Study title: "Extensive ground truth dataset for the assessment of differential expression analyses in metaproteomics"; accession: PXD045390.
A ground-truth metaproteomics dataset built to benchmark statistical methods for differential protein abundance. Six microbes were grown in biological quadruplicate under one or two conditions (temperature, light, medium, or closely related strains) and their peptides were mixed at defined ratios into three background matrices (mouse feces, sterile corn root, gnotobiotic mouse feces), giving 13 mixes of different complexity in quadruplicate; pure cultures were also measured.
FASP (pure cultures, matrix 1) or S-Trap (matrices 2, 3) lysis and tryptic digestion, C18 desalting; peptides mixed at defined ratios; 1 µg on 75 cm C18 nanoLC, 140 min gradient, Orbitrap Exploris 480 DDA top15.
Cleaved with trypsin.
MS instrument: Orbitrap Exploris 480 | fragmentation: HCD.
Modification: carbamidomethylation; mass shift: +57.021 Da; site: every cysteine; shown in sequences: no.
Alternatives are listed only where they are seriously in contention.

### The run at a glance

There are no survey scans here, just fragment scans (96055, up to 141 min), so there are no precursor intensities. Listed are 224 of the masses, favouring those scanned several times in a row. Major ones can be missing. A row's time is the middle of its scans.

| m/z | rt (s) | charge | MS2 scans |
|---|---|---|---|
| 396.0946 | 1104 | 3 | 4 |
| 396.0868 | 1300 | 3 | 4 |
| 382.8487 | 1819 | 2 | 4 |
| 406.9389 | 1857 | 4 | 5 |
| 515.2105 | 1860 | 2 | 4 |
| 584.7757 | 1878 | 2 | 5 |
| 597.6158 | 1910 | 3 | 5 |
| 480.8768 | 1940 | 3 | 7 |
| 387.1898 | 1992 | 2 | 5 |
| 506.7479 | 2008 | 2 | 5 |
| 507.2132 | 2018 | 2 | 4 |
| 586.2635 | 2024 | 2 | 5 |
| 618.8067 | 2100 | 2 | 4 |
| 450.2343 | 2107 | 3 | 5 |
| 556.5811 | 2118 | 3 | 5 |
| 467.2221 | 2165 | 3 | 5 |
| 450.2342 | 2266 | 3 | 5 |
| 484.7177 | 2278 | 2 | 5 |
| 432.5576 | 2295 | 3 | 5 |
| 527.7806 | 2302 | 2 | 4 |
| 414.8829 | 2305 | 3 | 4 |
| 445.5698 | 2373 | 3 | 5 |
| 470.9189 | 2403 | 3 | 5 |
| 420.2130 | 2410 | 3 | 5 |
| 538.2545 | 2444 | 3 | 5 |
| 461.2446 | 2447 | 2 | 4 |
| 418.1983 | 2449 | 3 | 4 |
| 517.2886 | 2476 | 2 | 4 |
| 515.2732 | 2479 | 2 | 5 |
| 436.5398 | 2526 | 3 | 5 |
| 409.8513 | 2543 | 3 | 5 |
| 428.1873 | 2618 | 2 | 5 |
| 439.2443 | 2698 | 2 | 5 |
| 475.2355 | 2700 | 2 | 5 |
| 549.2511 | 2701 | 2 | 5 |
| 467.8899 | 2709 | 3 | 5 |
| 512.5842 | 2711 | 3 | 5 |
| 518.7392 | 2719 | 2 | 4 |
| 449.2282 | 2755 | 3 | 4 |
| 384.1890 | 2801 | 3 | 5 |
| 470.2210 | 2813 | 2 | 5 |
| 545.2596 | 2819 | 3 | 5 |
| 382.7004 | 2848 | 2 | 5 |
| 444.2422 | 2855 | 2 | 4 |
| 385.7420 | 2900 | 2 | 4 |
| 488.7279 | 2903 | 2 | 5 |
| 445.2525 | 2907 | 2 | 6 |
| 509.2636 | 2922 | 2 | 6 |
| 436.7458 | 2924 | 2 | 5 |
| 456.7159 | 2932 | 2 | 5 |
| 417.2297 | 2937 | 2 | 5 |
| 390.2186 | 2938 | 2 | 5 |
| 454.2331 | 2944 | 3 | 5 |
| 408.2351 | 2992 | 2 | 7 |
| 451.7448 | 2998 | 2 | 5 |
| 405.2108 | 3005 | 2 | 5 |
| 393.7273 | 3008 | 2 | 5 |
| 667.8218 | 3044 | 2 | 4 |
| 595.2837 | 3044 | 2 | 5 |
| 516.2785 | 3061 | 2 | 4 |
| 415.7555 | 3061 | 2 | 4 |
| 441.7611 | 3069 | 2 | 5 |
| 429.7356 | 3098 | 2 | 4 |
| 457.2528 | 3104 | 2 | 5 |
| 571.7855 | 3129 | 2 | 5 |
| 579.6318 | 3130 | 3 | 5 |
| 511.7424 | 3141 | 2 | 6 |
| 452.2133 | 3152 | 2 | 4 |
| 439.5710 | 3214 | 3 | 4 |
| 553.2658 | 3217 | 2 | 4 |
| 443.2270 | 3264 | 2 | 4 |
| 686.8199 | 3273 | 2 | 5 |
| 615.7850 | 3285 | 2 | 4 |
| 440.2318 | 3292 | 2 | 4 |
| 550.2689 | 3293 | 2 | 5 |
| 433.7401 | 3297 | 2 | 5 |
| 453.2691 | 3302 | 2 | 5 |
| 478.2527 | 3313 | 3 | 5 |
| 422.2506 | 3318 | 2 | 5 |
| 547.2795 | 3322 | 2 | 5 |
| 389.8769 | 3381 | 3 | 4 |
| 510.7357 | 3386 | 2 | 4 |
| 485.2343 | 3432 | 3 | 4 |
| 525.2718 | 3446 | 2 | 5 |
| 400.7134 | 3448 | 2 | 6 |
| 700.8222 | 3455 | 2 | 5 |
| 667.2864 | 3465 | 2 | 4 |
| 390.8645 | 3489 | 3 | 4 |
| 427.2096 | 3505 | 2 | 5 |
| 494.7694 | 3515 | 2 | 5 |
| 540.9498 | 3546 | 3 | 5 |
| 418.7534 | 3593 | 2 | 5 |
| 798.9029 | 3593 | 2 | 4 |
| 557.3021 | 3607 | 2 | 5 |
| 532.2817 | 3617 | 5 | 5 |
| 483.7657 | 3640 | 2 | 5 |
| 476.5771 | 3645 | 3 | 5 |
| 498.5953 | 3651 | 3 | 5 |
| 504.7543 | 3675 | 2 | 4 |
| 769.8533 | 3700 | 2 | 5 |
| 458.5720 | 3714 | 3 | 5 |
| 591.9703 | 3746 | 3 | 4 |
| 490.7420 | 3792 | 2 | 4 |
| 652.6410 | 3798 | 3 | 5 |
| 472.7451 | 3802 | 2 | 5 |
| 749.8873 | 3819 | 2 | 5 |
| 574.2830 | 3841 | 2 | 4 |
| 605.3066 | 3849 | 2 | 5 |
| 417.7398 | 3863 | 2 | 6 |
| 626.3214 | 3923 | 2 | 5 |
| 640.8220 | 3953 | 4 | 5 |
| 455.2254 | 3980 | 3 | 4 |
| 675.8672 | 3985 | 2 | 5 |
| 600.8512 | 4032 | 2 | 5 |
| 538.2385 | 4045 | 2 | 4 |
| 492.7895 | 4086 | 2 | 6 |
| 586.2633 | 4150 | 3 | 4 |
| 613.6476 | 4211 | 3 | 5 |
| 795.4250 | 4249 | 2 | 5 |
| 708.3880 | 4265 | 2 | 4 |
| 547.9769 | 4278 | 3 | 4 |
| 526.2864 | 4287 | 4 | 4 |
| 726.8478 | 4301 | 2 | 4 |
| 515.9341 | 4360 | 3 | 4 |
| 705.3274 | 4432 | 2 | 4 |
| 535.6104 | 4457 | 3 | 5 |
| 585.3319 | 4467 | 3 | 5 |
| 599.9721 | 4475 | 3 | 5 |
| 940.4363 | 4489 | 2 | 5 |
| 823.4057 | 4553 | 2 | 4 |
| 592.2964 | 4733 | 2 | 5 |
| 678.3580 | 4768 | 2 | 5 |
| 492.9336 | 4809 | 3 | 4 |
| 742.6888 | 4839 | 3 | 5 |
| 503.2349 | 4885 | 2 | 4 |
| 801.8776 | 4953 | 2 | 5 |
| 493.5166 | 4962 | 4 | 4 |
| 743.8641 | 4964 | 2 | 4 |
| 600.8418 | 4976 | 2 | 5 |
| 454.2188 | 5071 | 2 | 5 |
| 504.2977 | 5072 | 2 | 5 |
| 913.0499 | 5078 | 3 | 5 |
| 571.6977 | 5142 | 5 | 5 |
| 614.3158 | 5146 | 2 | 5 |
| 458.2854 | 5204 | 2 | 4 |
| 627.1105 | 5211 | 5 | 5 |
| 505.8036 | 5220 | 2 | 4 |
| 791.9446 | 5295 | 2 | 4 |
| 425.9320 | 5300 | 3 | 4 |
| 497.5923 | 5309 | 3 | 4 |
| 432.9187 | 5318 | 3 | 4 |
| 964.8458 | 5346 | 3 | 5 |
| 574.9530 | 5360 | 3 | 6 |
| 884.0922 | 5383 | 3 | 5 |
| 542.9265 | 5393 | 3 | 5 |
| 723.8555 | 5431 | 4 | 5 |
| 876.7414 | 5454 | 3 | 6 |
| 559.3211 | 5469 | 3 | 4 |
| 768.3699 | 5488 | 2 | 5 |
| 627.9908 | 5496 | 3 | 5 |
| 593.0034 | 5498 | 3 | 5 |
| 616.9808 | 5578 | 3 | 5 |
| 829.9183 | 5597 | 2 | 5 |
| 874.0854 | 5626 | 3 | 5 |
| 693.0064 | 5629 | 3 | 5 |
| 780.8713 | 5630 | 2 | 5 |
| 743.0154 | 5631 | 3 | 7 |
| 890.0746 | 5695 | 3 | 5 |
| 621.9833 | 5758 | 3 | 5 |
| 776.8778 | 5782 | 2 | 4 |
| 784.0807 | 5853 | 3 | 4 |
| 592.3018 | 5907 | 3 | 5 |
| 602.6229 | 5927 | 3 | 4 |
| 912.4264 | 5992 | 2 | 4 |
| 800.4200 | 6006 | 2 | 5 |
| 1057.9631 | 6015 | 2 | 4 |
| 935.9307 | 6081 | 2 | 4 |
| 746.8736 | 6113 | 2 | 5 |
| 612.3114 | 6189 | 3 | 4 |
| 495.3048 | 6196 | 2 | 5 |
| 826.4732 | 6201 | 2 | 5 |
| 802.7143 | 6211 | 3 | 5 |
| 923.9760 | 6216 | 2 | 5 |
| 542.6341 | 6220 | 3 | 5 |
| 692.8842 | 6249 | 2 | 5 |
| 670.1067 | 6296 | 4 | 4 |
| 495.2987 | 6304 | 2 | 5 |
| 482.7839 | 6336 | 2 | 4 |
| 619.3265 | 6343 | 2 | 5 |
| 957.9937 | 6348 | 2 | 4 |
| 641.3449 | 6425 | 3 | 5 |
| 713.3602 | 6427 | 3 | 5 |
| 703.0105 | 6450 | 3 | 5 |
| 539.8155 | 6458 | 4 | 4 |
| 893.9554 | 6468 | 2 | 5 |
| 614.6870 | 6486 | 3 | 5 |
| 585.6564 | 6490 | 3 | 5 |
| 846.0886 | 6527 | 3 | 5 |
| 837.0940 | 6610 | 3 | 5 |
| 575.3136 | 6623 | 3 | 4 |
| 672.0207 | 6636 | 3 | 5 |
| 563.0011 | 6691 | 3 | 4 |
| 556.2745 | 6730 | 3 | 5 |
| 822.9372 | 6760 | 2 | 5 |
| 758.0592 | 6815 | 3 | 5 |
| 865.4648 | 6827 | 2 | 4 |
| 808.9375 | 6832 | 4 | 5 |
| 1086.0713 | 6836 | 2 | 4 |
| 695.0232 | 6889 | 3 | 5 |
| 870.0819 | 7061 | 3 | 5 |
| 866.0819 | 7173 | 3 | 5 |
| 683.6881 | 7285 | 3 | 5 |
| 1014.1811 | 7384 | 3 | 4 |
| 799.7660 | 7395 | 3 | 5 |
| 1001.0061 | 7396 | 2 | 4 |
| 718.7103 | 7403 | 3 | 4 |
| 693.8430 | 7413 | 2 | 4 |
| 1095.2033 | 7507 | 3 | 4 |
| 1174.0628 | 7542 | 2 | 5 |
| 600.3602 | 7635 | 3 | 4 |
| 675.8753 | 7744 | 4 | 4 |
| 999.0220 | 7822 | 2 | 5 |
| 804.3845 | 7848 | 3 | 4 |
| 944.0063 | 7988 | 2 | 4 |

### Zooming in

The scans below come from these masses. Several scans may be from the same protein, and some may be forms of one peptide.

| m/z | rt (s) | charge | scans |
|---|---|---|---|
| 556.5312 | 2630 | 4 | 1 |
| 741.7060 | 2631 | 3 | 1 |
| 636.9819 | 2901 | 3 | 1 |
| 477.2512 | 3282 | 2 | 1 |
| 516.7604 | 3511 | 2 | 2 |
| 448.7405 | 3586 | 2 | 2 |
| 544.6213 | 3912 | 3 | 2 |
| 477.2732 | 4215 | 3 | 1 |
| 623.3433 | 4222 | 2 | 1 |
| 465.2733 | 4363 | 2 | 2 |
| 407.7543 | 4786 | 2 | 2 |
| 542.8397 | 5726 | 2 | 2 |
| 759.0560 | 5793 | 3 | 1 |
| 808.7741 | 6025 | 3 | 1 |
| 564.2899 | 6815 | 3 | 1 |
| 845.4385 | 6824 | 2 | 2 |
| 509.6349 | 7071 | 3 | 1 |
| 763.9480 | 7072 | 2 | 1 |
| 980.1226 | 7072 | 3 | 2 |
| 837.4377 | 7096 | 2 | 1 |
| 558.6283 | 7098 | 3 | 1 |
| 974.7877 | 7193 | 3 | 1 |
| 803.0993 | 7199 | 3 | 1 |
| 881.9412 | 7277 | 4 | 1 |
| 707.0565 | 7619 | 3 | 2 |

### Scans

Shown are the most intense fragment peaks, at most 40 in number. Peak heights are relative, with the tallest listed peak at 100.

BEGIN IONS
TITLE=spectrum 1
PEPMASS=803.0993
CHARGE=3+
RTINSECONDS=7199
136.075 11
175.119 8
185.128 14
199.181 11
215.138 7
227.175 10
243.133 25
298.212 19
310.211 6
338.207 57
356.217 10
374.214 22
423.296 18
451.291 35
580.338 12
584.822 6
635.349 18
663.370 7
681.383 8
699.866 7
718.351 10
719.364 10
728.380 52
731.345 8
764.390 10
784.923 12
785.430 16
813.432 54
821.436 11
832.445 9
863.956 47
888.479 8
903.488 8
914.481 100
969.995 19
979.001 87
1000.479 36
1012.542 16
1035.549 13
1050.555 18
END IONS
Peptide candidates:
1. (-17.03)-QILLETTGLGETRPEAIIDAQR 99%
Ion assignments: 175.12 -> y(1), 185.13 -> AI internal, 199.18 -> IL-CO internal, 215.14 -> LE-CO internal, 227.18 -> IL internal, 243.13 -> LE internal, 298.21 -> AII internal, 310.21 -> a(3), 338.21 -> b(3), 356.22 -> LLE internal, 374.21 -> y(3), 423.30 -> a(4), 451.29 -> b(4), 580.34 -> b(5), 584.82 -> y(10)++, 635.35 -> y(11)++, 663.37 -> b(6)-H2O, 681.38 -> b(6), 699.87 -> y(12)++, 728.38 -> y(13)++, 784.92 -> y(14)++, 785.43 -> y(14)++ isotope, 813.43 -> y(15)++, 821.44 -> b(8)-H2O, 863.96 -> y(16)++, 903.49 -> b(17)++, 914.48 -> y(17)++, 970.00 -> y(18)-H2O++, 979.00 -> y(18)++, 1012.54 -> y(9), 1035.55 -> y(19)++

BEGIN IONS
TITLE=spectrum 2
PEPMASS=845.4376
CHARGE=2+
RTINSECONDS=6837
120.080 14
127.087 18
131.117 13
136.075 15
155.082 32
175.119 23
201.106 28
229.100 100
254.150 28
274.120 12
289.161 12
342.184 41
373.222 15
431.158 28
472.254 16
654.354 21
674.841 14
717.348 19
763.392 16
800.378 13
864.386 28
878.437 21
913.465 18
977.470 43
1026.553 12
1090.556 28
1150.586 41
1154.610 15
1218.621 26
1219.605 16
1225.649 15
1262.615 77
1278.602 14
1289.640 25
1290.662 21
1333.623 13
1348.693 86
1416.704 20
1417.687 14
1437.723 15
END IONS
Peptide candidates:
1. GPVFAQLLM(+15.99)ADEINR 99%
Ion assignments: 120.08 -> imm(F), 127.09 -> a(2), 155.08 -> b(2), 175.12 -> y(1), 254.15 -> b(3), 289.16 -> y(2), 472.25 -> b(5), 717.35 -> y(6), 864.39 -> y(7), 977.47 -> y(8), 1026.55 -> b(10)-H2O, 1090.56 -> y(9), 1154.61 -> y(10)-CH4SO, 1218.62 -> y(10), 1225.65 -> y(11)-CH4SO, 1289.64 -> y(11)

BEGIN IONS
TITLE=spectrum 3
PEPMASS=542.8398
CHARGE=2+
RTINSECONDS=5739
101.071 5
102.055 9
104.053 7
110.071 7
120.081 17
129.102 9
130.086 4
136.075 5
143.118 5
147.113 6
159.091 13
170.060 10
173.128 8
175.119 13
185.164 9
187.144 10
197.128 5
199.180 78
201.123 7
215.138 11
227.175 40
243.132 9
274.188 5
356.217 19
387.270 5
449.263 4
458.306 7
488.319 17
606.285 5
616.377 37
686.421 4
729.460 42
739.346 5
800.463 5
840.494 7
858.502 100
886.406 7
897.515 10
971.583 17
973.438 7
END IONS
Peptide candidates:
1. LLEIQTLVR 50%
2. LIEIQTLVR 50%
Ion assignments under the best match: 101.07 -> imm(Q), 102.06 -> imm(E), 175.12 -> y(1), 187.14 -> TL-CO internal, 197.13 -> TL-H2O internal, 199.18 -> a(2), 215.14 -> TL internal, 227.18 -> b(2), 243.13 -> LE internal, 274.19 -> y(2), 356.22 -> b(3), 387.27 -> y(3), 488.32 -> y(4), 616.38 -> y(5), 729.46 -> y(6), 840.49 -> y(7)-H2O, 858.50 -> y(7), 971.58 -> y(8)
Probable co-eluting peptide: WPNDILIGR [z=2] - 458.31 -> y(4), 686.42 -> y(6), 800.46 -> y(7), 897.52 -> y(8)

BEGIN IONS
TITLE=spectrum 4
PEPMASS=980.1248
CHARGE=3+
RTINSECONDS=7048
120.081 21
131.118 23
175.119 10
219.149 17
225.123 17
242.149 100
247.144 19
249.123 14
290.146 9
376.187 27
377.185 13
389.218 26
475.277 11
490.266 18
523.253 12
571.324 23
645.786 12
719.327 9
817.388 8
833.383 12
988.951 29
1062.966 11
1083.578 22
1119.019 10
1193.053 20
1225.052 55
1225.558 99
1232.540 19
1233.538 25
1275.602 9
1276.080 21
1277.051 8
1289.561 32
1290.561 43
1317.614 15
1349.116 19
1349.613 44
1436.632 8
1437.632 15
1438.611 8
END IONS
Peptide candidates:
1. IQFTPDLM(+15.99)PSDILGSEVMDQDDSGRR 90%
Ion assignments: 120.08 -> imm(F), 175.12 -> y(1), 225.12 -> b(2)-NH3, 242.15 -> b(2), 249.12 -> FT internal, 389.22 -> b(3), 475.28 -> y(4), 490.27 -> b(4), 833.38 -> y(7), 988.95 -> y(18)++, 1119.02 -> y(20)++, 1193.05 -> y(22)-CH4SO++, 1225.05 -> y(22)++, 1225.56 -> y(22)++ isotope, 1289.56 -> y(11)-H2O, 1290.56 -> y(11)-H2O isotope, 1349.12 -> y(24)++, 1349.61 -> y(24)++ isotope
Probable co-eluting peptide: FVEFFGPGM(+15.99)DNMPLADR [z=2] - 247.14 -> b(2), 290.15 -> y(2), 376.19 -> b(3), 523.25 -> b(4), 571.32 -> y(5), 1232.54 -> y(11), 1436.63 -> y(13)

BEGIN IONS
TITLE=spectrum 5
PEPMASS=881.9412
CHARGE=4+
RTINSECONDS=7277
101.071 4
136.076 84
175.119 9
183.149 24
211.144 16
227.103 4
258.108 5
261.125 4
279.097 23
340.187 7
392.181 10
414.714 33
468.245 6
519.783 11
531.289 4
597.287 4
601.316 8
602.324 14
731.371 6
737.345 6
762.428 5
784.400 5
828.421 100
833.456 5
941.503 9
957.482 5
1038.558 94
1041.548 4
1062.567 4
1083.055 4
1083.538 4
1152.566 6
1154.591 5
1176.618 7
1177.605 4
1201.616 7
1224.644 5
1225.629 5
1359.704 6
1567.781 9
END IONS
Peptide candidates:
1. YDLPAPFHVLATQNPLEQEGTYPLPEAQLDR picked at isotope +2 55%
2. YDLPAPFHVLATQNPLEQ(+0.98)EGTYPLPEAQLDR picked at isotope +1 30%
Ion assignments under the best match: 101.07 -> imm(Q), 136.08 -> imm(Y), 175.12 -> y(1), 183.15 -> LP-CO internal, 211.14 -> LP internal, 227.10 -> PE internal, 258.11 -> EQ internal, 261.13 -> YP internal, 279.10 -> b(2), 340.19 -> PLE internal, 392.18 -> b(3), 414.71 -> y(7)++, 468.25 -> PLEQ internal, 519.78 -> y(9)++, 531.29 -> y(4), 597.29 -> PLEQE internal, 601.32 -> y(10)++, 602.32 -> y(5), 731.37 -> y(6), 784.40 -> b(14)++, 828.42 -> y(7), 941.50 -> y(8), 1038.56 -> y(9), 1152.57 -> b(21)-H2O++, 1201.62 -> y(10), 1224.64 -> b(11), 1359.70 -> y(12), 1567.78 -> b(14)

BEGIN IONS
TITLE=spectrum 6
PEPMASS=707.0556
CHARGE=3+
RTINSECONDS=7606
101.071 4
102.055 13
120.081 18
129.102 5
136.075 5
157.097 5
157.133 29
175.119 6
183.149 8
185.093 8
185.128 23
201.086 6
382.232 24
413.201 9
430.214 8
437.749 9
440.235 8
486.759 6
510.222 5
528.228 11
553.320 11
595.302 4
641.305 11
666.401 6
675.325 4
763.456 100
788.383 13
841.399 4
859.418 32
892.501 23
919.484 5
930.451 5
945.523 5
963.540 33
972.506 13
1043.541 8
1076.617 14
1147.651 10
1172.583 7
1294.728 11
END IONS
Peptide candidates:
1. LAPSLDDIFALAEPILQHR 99%
Ion assignments: 101.07 -> imm(Q), 102.06 -> imm(E), 120.08 -> imm(F), 157.10 -> PS-CO internal, 157.13 -> a(2), 175.12 -> y(1), 185.09 -> PS internal, 185.13 -> b(2), 201.09 -> AE internal, 382.23 -> y(6)++, 413.20 -> PSLD internal, 437.75 -> y(7)-H2O++, 440.24 -> y(3), 528.23 -> PSLDD internal, 553.32 -> y(4), 666.40 -> y(5), 763.46 -> y(6), 892.50 -> y(7), 919.48 -> y(16)++, 945.52 -> y(8)-H2O, 963.54 -> y(8), 972.51 -> b(9), 1043.54 -> b(10), 1076.62 -> y(9), 1147.65 -> y(10), 1294.73 -> y(11)

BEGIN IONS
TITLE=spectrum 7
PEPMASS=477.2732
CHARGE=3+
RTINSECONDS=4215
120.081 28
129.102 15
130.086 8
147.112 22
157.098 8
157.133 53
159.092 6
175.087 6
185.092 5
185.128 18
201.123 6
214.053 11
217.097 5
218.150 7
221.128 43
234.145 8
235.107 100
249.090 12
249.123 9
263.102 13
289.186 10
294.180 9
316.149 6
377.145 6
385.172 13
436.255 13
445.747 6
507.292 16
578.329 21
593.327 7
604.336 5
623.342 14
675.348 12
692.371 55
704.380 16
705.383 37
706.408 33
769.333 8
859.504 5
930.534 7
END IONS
Peptide candidates:
1. ALSDIAAIRGEVSK 90%
Ion assignments: 129.10 -> y(1)-H2O, 130.09 -> y(1)-NH3, 147.11 -> y(1), 157.13 -> a(2), 185.13 -> b(2), 234.15 -> y(2), 623.34 -> y(12)++, 859.50 -> y(8), 930.53 -> y(9)
Probable co-eluting peptide: DFNAAFAAK [z=2] - 218.15 -> y(2), 263.10 -> b(2), 289.19 -> y(3), 377.15 -> b(3), 436.26 -> y(4), 507.29 -> y(5), 578.33 -> y(6), 692.37 -> y(7)

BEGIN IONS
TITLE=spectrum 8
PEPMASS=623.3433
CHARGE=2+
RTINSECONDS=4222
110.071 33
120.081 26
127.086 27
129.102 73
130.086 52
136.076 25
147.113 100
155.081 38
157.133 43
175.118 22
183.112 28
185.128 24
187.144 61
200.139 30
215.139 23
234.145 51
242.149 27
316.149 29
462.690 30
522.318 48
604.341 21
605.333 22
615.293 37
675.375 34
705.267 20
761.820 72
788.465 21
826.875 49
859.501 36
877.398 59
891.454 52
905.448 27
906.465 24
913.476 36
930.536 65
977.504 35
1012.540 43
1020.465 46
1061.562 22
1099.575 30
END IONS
Against scan 7, the neutral mass is about 184.13 Da lighter. Recurring here: scan 7's y(1), y(2), y(8) and y(9).
Peptide candidates:
1. SDIAAIRGEVSK 99%
Ion assignments: 129.10 -> y(1)-H2O, 130.09 -> y(1)-NH3, 147.11 -> y(1), 234.15 -> y(2), 316.15 -> b(3), 522.32 -> y(10)++, 675.38 -> y(6), 788.47 -> y(7), 859.50 -> y(8), 913.48 -> b(9), 930.54 -> y(9), 1012.54 -> b(10), 1099.58 -> b(11)

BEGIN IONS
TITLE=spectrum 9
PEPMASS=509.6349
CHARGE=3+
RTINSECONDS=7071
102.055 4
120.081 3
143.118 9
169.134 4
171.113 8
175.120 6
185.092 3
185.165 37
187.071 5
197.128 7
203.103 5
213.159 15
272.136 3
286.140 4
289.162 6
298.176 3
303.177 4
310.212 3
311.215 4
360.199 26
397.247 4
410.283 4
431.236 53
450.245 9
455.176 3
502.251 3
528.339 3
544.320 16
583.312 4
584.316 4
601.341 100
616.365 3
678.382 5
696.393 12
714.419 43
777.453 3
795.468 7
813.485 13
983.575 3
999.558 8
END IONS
Peptide candidates:
1. LVTTLGEVLGLAANR 99%
Ion assignments: 102.06 -> imm(E), 143.12 -> LG-CO internal, 171.11 -> LG internal, 175.12 -> y(1), 185.09 -> TT-H2O internal, 185.17 -> a(2), 187.07 -> GE internal, 203.10 -> TT internal, 213.16 -> b(2), 272.14 -> y(2)-NH3, 286.14 -> GEV internal, 289.16 -> y(2), 360.20 -> y(3), 397.25 -> b(4)-H2O, 431.24 -> y(4), 528.34 -> b(5), 544.32 -> y(5), 584.32 -> y(6)-NH3, 601.34 -> y(6), 696.39 -> b(7)-H2O, 714.42 -> y(7), 795.47 -> b(8)-H2O, 983.58 -> b(10), 999.56 -> y(10)

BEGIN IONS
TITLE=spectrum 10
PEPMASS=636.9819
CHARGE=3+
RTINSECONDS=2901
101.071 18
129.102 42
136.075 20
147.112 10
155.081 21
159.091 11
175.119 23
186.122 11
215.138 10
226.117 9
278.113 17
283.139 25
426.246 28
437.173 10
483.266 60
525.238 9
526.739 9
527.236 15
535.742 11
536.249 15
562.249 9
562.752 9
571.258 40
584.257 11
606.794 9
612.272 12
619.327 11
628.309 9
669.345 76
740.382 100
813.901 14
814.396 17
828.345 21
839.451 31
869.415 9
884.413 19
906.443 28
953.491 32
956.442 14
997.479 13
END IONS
Peptide candidates:
1. PGQGNASTDKNVAWGPGPR 99%
Ion assignments: 101.07 -> imm(Q), 155.08 -> b(2), 159.09 -> imm(W), 175.12 -> y(1), 283.14 -> b(3), 426.25 -> y(4), 437.17 -> b(5)-NH3, 483.27 -> y(5), 525.24 -> b(6), 526.74 -> b(11)-H2O++, 527.24 -> b(11)-NH3++, 535.74 -> b(11)++, 536.25 -> b(11)++ isotope, 612.27 -> b(7), 669.35 -> y(6), 740.38 -> y(7), 813.90 -> y(16)++, 814.40 -> y(16)++ isotope, 828.35 -> b(9), 839.45 -> y(8), 869.42 -> y(17)-NH3++, 906.44 -> y(18)++, 953.49 -> y(9), 956.44 -> b(10)

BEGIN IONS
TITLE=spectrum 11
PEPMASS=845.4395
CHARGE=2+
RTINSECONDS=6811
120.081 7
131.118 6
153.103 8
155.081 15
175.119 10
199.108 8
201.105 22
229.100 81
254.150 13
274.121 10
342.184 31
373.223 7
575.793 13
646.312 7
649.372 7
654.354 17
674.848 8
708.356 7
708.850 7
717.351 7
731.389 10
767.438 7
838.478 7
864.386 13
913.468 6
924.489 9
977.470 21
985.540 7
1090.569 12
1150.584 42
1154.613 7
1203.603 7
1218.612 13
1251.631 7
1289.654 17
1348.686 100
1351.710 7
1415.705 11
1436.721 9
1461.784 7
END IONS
The same precursor as scan 2 and at about the same time. Shared peaks include scan 2's b(2), b(3), y(1), y(6), y(7), y(8), y(10) and y(11).
Peptide candidates:
1. GPVFAQLLM(+15.99)ADEINR 99%
Ion assignments: 120.08 -> imm(F), 155.08 -> b(2), 175.12 -> y(1), 254.15 -> b(3), 646.31 -> y(5), 717.35 -> y(6), 864.39 -> y(7), 913.47 -> y(8)-CH4SO, 977.47 -> y(8), 1154.61 -> y(10)-CH4SO, 1218.61 -> y(10), 1289.65 -> y(11), 1436.72 -> y(12)

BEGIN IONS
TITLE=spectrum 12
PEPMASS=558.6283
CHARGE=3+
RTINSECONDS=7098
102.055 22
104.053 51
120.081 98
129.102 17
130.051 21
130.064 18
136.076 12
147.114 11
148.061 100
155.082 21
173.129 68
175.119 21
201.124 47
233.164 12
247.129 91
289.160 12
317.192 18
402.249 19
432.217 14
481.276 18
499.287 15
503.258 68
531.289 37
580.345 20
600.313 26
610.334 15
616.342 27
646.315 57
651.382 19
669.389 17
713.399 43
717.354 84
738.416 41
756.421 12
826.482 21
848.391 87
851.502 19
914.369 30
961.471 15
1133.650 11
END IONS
Relative to scan 2, this peptide measures about 16.00 Da lighter. Recurring here: that scan's b(2), y(1), y(2) and y(6). Moved by the same mass: that scan's y(7) to 848.39, y(8) to 961.47.
Peptide candidates:
1. GPVFAQLLMADEINR 99%
Ion assignments: 102.06 -> imm(E), 104.05 -> imm(M), 120.08 -> imm(F), 155.08 -> b(2), 175.12 -> y(1), 289.16 -> y(2), 402.25 -> y(3), 531.29 -> y(4), 600.31 -> b(6), 646.32 -> y(5), 713.40 -> b(7), 717.35 -> y(6), 826.48 -> b(8), 848.39 -> y(7), 961.47 -> y(8)
Probable co-eluting peptide: MPDAPTWDFIADAAR [z=3] - 317.19 -> y(3), 432.22 -> y(4), 503.26 -> y(5), 616.34 -> y(6), 914.37 -> b(8)

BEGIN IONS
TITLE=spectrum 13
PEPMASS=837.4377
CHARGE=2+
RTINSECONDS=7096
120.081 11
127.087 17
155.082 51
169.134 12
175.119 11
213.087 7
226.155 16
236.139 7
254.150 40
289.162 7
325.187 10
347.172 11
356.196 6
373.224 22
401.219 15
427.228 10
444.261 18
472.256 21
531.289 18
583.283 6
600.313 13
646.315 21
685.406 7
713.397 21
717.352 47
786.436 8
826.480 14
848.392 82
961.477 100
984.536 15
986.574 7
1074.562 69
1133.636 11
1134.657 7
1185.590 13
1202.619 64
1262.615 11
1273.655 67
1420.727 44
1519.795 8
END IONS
Same neutral mass as scan 12, in a different charge state and at about the same time. Shared peaks include scan 12's b(8), y(1), y(2), y(4), y(5), y(6), y(7) and y(8).
Peptide candidates:
1. GPVFAQLLMADEINR 99%
Ion assignments: 120.08 -> imm(F), 127.09 -> a(2), 155.08 -> b(2), 175.12 -> y(1), 226.16 -> a(3), 236.14 -> b(3)-H2O, 254.15 -> b(3), 289.16 -> y(2), 347.17 -> FAQ internal, 373.22 -> a(4), 401.22 -> b(4), 444.26 -> a(5), 472.26 -> b(5), 531.29 -> y(4), 583.28 -> b(6)-NH3, 600.31 -> b(6), 646.32 -> y(5), 685.41 -> a(7), 713.40 -> b(7), 717.35 -> y(6), 826.48 -> b(8), 848.39 -> y(7), 961.48 -> y(8), 1074.56 -> y(9), 1185.59 -> y(10)-NH3, 1202.62 -> y(10), 1273.66 -> y(11), 1420.73 -> y(12), 1519.80 -> y(13)

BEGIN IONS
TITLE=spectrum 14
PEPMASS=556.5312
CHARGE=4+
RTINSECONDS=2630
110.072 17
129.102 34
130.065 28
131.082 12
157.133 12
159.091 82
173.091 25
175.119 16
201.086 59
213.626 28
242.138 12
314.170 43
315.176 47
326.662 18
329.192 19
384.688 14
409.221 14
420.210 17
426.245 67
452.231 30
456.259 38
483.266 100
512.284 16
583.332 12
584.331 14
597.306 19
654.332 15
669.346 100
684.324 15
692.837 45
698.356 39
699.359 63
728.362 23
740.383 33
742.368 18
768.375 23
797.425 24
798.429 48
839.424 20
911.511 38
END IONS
Against scan 10, this peptide measures about 314.17 Da heavier. The peaks in common include that scan's y(1), y(4), y(5), y(6) and y(7). Shifted by that mass, divided by the ion's charge: scan 10's b(3) to 597.31 (b(6) here), b(11)++ to 692.84 (b(14)++ here).
Peptide candidates:
1. SARPGQGNASTDKNVAWGPGPR 99%
Ion assignments: 131.08 -> a(2), 159.09 -> imm(W), 175.12 -> y(1), 213.63 -> y(4)++, 242.14 -> y(5)++, 315.18 -> b(3), 326.66 -> y(6)-NH3++, 329.19 -> y(3), 384.69 -> b(8)++, 409.22 -> y(4)-NH3, 420.21 -> b(9)++, 426.25 -> y(4), 483.27 -> y(5), 597.31 -> b(6), 654.33 -> b(7), 669.35 -> y(6), 684.32 -> b(14)-NH3++, 692.84 -> b(14)++, 728.36 -> y(14)++, 740.38 -> y(7), 742.37 -> b(15)++, 768.38 -> b(8)
Probable co-eluting peptide: AELVDAHTVR [z=2] - 201.09 -> b(2), 314.17 -> b(3), 583.33 -> y(5), 698.36 -> y(6), 797.43 -> y(7)

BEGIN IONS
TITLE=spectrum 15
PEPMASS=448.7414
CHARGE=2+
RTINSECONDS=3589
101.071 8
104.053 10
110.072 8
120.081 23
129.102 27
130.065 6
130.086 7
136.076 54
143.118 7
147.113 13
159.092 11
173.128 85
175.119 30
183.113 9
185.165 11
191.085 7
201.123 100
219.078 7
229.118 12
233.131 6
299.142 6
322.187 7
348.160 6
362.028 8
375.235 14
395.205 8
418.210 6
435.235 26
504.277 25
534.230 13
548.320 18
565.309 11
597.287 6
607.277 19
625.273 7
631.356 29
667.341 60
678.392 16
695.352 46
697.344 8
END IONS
Peptide candidates:
1. M(+15.99)ALTFAAR 60%
2. TVM(+15.99)LPYR picked at isotope +1 15%
Ion assignments under the best match: 104.05 -> imm(M), 120.08 -> imm(F), 175.12 -> y(1), 191.09 -> a(2), 219.08 -> b(2), 565.31 -> y(5), 678.39 -> y(6)

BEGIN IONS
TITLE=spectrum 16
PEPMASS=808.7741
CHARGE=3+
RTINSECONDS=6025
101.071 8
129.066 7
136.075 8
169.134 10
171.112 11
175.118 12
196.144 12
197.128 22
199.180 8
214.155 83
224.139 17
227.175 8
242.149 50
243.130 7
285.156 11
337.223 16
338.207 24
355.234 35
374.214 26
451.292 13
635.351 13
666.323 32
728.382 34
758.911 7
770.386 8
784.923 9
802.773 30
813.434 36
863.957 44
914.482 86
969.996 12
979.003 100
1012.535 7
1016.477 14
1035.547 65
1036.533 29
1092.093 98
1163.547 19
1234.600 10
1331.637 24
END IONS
Relative to scan 1, this peptide measures about 17.02 Da heavier. The peaks in common include that scan's y(11)++, y(13)++, y(14)++, y(15)++, y(16)++, y(17)++, y(18)++ and y(19)++. Moved by the same mass: scan 1's b(3) to 355.23.
Peptide candidates:
1. QILLETTGLGETRPEAIIDAQR 99%
Ion assignments: 101.07 -> a(1), 175.12 -> y(1), 199.18 -> IL-CO internal, 214.16 -> a(2), 224.14 -> b(2)-H2O, 227.18 -> IL internal, 242.15 -> b(2), 337.22 -> b(3)-H2O, 338.21 -> b(3)-NH3, 355.23 -> b(3), 374.21 -> y(3), 451.29 -> b(4)-NH3, 635.35 -> y(11)++, 728.38 -> y(13)++, 784.92 -> y(14)++, 802.77 -> precursor-H2O+++, 813.43 -> y(15)++, 863.96 -> y(16)++, 914.48 -> y(17)++, 970.00 -> y(18)-H2O++, 979.00 -> y(18)++, 1012.54 -> y(9), 1035.55 -> y(19)++, 1092.09 -> y(20)++
Probable co-eluting peptide: VANPAFDQDWSPLR [z=2] - 171.11 -> b(2), 285.16 -> b(3), 1016.48 -> y(8), 1163.55 -> y(9), 1331.64 -> y(11)

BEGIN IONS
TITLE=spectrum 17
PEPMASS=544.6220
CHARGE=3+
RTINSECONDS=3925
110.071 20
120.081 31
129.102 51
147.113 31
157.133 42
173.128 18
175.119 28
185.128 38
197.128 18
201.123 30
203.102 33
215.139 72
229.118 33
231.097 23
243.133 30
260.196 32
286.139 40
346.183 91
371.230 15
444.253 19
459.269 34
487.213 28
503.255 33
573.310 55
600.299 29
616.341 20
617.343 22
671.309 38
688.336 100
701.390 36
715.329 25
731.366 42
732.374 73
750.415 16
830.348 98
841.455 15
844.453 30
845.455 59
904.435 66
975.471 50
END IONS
Peptide candidates:
1. TEASLDDKAIVAAAEK 60%
Ion assignments: 129.10 -> y(1)-H2O, 147.11 -> y(1), 203.10 -> a(2), 231.10 -> b(2), 701.39 -> y(14)++
Probable co-eluting peptide: DGKGEIDDIDNLGNR [z=3] - 175.12 -> y(1), 346.18 -> y(3), 459.27 -> y(4), 487.21 -> b(5), 573.31 -> y(5), 600.30 -> b(6), 688.34 -> y(6), 715.33 -> b(7), 830.35 -> b(8)

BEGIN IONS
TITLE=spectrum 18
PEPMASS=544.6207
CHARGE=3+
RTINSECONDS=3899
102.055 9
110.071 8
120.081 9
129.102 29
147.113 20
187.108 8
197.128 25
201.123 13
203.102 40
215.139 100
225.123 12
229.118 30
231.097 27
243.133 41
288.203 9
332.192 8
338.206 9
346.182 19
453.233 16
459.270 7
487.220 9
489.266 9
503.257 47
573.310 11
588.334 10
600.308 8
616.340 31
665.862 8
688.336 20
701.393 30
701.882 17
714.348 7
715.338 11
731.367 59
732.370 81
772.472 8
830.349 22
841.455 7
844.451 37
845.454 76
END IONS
Peptide candidates:
1. TEASLDDKAIVAAAEK 90%
Ion assignments: 102.06 -> imm(E), 129.10 -> y(1)-H2O, 147.11 -> y(1), 203.10 -> a(2), 231.10 -> b(2), 489.27 -> y(5), 588.33 -> y(6), 665.86 -> y(13)++
Probable co-eluting peptide: EIIDLGNGQK [z=2] - 243.13 -> b(2), 332.19 -> y(3), 503.26 -> y(5), 616.34 -> y(6), 731.37 -> y(7), 844.45 -> y(8)

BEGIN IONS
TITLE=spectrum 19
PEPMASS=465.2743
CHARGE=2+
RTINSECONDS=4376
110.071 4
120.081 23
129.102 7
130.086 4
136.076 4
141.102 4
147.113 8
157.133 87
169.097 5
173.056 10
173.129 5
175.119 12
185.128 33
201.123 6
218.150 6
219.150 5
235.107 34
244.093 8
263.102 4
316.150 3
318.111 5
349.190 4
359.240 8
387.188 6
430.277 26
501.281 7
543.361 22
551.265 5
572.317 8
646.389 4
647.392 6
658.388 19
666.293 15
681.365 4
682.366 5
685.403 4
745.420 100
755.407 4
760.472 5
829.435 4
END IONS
Relative to scan 7, the neutral mass is about 500.26 Da lighter. The peaks in common include that scan's b(2). Shifted by that mass: scan 7's y(8) to 359.24 (y(3) here), y(9) to 430.28 (y(4) here).
Peptide candidates:
1. ALSDIAAIR 99%
Ion assignments: 157.13 -> a(2), 173.13 -> LS-CO internal, 175.12 -> y(1), 185.13 -> b(2), 201.12 -> LS internal, 316.15 -> LSD internal, 359.24 -> y(3), 387.19 -> b(4), 430.28 -> y(4), 543.36 -> y(5), 658.39 -> y(6), 745.42 -> y(7)

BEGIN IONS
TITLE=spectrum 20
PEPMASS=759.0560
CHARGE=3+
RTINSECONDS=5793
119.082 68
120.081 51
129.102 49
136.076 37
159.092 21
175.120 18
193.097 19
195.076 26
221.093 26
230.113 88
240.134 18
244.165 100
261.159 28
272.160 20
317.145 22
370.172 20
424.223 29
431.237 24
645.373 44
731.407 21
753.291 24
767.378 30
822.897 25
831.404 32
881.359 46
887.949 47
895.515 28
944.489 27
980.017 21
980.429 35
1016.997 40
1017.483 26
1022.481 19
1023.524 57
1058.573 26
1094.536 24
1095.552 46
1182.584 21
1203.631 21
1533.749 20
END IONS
Peptide candidates:
1. TQSALLQSMQEYHITIAGQR 80%
2. TQSALLQAM(+15.99)QEYHITIAGQR 20%
Ion assignments under the best match: 136.08 -> imm(Y), 175.12 -> y(1), 230.11 -> b(2), 272.16 -> SAL internal, 317.15 -> b(3), 370.17 -> b(4)-H2O, 431.24 -> y(4), 645.37 -> y(6), 767.38 -> y(13)++, 822.90 -> y(14)-NH3++, 831.40 -> y(14)++, 887.95 -> y(15)++, 895.52 -> y(8), 944.49 -> y(16)++, 980.02 -> y(17)++, 1023.52 -> y(18)++, 1058.57 -> y(9), 1533.75 -> y(13)

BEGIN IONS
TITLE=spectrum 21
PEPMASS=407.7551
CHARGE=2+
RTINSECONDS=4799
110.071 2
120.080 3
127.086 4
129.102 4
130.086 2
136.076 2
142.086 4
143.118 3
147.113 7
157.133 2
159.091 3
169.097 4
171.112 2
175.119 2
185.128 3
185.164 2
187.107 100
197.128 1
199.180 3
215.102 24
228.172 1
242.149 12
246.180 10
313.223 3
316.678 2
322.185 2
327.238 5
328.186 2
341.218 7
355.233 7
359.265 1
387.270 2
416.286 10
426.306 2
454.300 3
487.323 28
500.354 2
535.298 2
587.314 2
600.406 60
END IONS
Peptide candidates:
1. DVIAGLVK 95%
Ion assignments: 129.10 -> y(1)-H2O, 130.09 -> y(1)-NH3, 143.12 -> GL-CO internal, 147.11 -> y(1), 157.13 -> IA-CO internal, 171.11 -> GL internal, 185.13 -> IA internal, 187.11 -> a(2), 215.10 -> b(2), 228.17 -> y(2)-H2O, 242.15 -> IAG internal, 246.18 -> y(2), 328.19 -> b(3), 341.22 -> VIAG internal, 355.23 -> IAGL internal, 359.27 -> y(3), 416.29 -> y(4), 487.32 -> y(5), 600.41 -> y(6)

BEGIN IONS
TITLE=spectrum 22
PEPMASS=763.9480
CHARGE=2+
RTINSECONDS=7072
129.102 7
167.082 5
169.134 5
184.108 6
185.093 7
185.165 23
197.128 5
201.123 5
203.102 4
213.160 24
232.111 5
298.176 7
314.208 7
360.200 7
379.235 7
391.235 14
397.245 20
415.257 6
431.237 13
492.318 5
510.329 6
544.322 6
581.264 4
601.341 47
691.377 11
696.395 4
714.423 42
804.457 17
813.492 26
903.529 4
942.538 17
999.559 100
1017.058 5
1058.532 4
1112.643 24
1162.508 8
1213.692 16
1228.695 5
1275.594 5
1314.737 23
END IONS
The same neutral mass as scan 9, at another charge and at about the same time. Recurring here: that scan's b(2), y(3), y(4), y(5), y(6), y(7) and y(10).
Peptide candidates:
1. LVTTLGEVLGLAANR 99%
Ion assignments: 185.09 -> TT-H2O internal, 185.17 -> a(2), 201.12 -> VT internal, 203.10 -> TT internal, 213.16 -> b(2), 314.21 -> b(3), 360.20 -> y(3), 397.25 -> b(4)-H2O, 415.26 -> b(4), 431.24 -> y(4), 510.33 -> b(5)-H2O, 544.32 -> y(5), 601.34 -> y(6), 696.40 -> b(7)-H2O, 714.42 -> y(7), 813.49 -> y(8), 942.54 -> y(9), 999.56 -> y(10), 1112.64 -> y(11), 1213.69 -> y(12), 1314.74 -> y(13)
Probable co-eluting peptide: QMLADTEFKDLPVLSAAAPFK [z=3] - 391.24 -> y(3), 691.38 -> y(7), 804.46 -> y(8), 903.53 -> y(9), 1228.70 -> y(12)

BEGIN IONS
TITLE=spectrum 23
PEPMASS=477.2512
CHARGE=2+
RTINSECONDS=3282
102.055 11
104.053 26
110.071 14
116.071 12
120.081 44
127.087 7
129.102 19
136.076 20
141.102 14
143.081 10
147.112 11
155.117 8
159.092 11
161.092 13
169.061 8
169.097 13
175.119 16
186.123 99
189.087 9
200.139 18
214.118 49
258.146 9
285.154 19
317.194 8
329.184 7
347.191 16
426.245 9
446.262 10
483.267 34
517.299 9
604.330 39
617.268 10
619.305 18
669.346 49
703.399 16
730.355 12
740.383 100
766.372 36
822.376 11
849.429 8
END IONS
Against scan 10, this peptide measures about 955.44 Da lighter. Recurring here: that scan's y(1), y(4), y(5), y(6) and y(7).
Peptide candidates:
1. NVAWGPGPR 98%
Ion assignments: 159.09 -> imm(W), 175.12 -> y(1), 186.12 -> a(2), 214.12 -> b(2), 285.15 -> b(3), 426.25 -> y(4), 483.27 -> y(5), 669.35 -> y(6), 740.38 -> y(7)

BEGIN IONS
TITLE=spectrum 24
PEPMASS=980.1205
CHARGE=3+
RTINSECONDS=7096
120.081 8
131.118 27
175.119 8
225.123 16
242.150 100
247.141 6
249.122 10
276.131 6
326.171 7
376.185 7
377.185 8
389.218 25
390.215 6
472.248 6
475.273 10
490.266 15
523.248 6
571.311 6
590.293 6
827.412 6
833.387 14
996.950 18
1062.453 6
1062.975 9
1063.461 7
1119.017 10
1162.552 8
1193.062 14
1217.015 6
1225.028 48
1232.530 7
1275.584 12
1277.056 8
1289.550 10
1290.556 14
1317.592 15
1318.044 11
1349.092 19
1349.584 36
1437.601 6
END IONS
Same precursor as scan 4. A modification may sit on another residue here, which would move the fragments between the two sites. Shared peaks include scan 4's b(2), b(3), b(4), y(1), y(4), y(7), y(20)++ and y(24)++.
Peptide candidates:
1. IQFTPDLMPSDILGSEVM(+15.99)DQDDSGRR 85%
Ion assignments: 120.08 -> imm(F), 175.12 -> y(1), 225.12 -> b(2)-NH3, 242.15 -> b(2), 249.12 -> FT internal, 326.17 -> PDL internal, 389.22 -> b(3), 472.25 -> b(4)-H2O, 475.27 -> y(4), 490.27 -> b(4), 590.29 -> y(5), 833.39 -> y(7), 996.95 -> y(18)++, 1119.02 -> y(20)++, 1275.58 -> y(23)++, 1349.09 -> y(24)++, 1349.58 -> y(24)++ isotope

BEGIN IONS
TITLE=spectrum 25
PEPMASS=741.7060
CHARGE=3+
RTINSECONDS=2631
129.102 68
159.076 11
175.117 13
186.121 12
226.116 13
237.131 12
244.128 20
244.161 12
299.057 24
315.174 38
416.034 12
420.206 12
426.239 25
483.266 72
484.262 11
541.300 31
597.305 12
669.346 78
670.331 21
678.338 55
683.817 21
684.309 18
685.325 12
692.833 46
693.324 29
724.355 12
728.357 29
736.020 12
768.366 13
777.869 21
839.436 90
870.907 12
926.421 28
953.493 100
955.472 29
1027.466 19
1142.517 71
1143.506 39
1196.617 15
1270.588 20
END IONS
Same neutral mass as scan 14, at another charge and at about the same time. Recurring here: that scan's b(8), b(9)++, b(14)++, y(1), y(4), y(5), y(6) and y(14)++.
Peptide candidates:
1. SARPGQGNASTDKNVAWGPGPR 99%
Ion assignments: 159.08 -> b(2), 175.12 -> y(1), 244.13 -> DK internal, 315.17 -> b(3), 420.21 -> b(9)++, 426.24 -> y(4), 483.27 -> y(5), 541.30 -> y(10)++, 597.31 -> b(6), 669.35 -> y(6), 683.82 -> b(14)-H2O++, 684.31 -> b(14)-NH3++, 692.83 -> b(14)++, 728.36 -> y(14)++, 736.02 -> precursor-NH3+++, 768.37 -> b(8), 777.87 -> b(16)++, 839.44 -> y(8), 870.91 -> b(17)++, 926.42 -> b(10), 953.49 -> y(9), 1027.47 -> b(11), 1142.52 -> b(12), 1196.62 -> y(11), 1270.59 -> b(13)

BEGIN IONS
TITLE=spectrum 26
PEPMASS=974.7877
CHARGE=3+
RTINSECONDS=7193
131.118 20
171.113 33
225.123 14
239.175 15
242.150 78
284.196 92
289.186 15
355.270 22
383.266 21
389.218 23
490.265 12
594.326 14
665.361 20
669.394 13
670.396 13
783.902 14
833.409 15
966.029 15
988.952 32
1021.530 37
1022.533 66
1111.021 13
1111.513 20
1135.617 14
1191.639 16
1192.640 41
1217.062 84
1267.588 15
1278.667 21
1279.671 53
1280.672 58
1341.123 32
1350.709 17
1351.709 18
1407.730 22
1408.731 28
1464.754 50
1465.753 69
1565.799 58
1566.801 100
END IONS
Against scan 24, this peptide measures about 16.00 Da lighter. Recurring here: scan 24's b(2), b(3) and b(4). Moved by the same mass, divided by the ion's charge: scan 24's y(18)++ to 988.95, y(20)++ to 1111.02, y(23)++ to 1267.59.
Peptide candidates:
1. IQFTPDLMPSDILGSEVMDQDDSGRR 60%
Ion assignments: 225.12 -> b(2)-NH3, 242.15 -> b(2), 389.22 -> b(3), 490.27 -> b(4), 988.95 -> y(18)++, 1111.02 -> y(20)++, 1217.06 -> y(22)++, 1267.59 -> y(23)++, 1341.12 -> y(24)++
Probable co-eluting peptide: VALVTGGASGIGDAIASAFAAK [z=2] - 171.11 -> b(2), 284.20 -> b(3), 289.19 -> y(3), 383.27 -> b(4), 594.33 -> y(6), 665.36 -> y(7), 669.39 -> b(8), 1021.53 -> y(11), 1191.64 -> y(13), 1278.67 -> y(14)

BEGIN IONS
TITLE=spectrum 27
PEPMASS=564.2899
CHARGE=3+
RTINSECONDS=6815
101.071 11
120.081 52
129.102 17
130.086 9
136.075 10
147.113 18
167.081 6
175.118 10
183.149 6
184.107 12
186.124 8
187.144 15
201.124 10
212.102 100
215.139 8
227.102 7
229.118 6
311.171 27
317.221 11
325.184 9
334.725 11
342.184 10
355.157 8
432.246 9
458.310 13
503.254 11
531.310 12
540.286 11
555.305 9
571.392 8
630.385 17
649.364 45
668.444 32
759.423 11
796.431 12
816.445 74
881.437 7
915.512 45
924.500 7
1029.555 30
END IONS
Peptide candidates:
1. PMLPTPEQFPYTLR picked at isotope +1 75%
Ion assignments: 101.07 -> imm(Q), 120.08 -> imm(F), 136.08 -> imm(Y), 175.12 -> y(1), 186.12 -> y(3)-H2O++, 325.18 -> y(5)++, 342.18 -> b(3), 355.16 -> PEQ internal, 540.29 -> b(5), 649.36 -> y(5), 796.43 -> y(6), 924.50 -> y(7)

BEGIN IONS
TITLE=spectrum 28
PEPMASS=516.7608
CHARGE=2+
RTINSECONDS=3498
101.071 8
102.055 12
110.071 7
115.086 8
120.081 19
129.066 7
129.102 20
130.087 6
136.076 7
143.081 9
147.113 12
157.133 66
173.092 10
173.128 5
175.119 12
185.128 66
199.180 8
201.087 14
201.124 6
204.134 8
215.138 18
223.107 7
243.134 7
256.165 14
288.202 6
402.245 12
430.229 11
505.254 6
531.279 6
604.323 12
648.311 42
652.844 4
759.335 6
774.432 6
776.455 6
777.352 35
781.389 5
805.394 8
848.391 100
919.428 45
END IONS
Peptide candidates: unidentified

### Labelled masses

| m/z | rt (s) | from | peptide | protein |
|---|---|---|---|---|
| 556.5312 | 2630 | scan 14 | SARPGQGNASTDKNVAWGPGPR | MoxR family ATPase (Q1MDJ0) |
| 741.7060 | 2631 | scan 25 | SARPGQGNASTDKNVAWGPGPR | MoxR family ATPase (Q1MDJ0) |
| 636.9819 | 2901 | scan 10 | PGQGNASTDKNVAWGPGPR | MoxR family ATPase (Q1MDJ0) |
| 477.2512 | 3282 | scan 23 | NVAWGPGPR | MoxR family ATPase (Q1MDJ0) |
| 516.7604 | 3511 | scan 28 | unlabelled | - |
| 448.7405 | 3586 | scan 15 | M(+15.99)ALTFAAR (uncertain) | MoxR family ATPase (Q1MDJ0), if the peptide is right |
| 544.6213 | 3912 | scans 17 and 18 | TEASLDDKAIVAAAEK | MoxR family ATPase (Q1MDJ0) |
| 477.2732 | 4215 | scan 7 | ALSDIAAIRGEVSK | MoxR family ATPase (Q1MDJ0) |
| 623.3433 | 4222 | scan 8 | SDIAAIRGEVSK | MoxR family ATPase (Q1MDJ0) |
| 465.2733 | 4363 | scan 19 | ALSDIAAIR | MoxR family ATPase (Q1MDJ0) |
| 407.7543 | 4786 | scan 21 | DVIAGLVK | MoxR family ATPase (Q1MDJ0) |
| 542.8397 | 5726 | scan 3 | LLEIQTLVR (I or L uncertain) | MoxR family ATPase (Q1MDJ0) |
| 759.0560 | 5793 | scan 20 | TQSALLQSMQEYHITIAGQR (uncertain) | MoxR family ATPase (Q1MDJ0), if the peptide is right |
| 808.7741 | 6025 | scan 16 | QILLETTGLGETRPEAIIDAQR | MoxR family ATPase (Q1MDJ0) |
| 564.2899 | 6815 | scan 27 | PMLPTPEQFPYTLR picked at isotope +1 (uncertain) | - |
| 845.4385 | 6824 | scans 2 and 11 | GPVFAQLLM(+15.99)ADEINR | MoxR family ATPase (Q1MDJ0) |
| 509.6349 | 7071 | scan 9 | LVTTLGEVLGLAANR | MoxR family ATPase (Q1MDJ0) |
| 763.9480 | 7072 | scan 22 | LVTTLGEVLGLAANR | MoxR family ATPase (Q1MDJ0) |
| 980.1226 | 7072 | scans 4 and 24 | IQFTPDLM(+15.99)PSDILGSEVMDQDDSGRR | MoxR family ATPase (Q1MDJ0) |
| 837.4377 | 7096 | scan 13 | GPVFAQLLMADEINR | MoxR family ATPase (Q1MDJ0) |
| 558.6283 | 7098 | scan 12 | GPVFAQLLMADEINR | MoxR family ATPase (Q1MDJ0) |
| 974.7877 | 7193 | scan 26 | IQFTPDLMPSDILGSEVMDQDDSGRR (uncertain) | MoxR family ATPase (Q1MDJ0), if the peptide is right |
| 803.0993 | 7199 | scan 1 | (-17.03)-QILLETTGLGETRPEAIIDAQR | MoxR family ATPase (Q1MDJ0) |
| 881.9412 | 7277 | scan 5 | YDLPAPFHVLATQNPLEQEGTYPLPEAQLDR picked at isotope +2 (uncertain) | MoxR family ATPase (Q1MDJ0) |
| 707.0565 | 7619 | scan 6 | LAPSLDDIFALAEPILQHR | MoxR family ATPase (Q1MDJ0) |

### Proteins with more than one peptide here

- Scans 1, 2, 3, 4, 5, 6, 7, 8, 9, 10, 11, 12, 13, 14, 16, 18, 19, 21, 22, 23, 24 and 25: 15 peptides of MoxR family ATPase (RL3499, Q1MDJ0, Rhizobium johnstonii). These scans cover residues 6-35, 70-110, 117-131, 156-186, 203-233, 251-272, 291-309 and 325-332 of its 336 residues. Scans 15, 17, 20 and 26 may belong here too.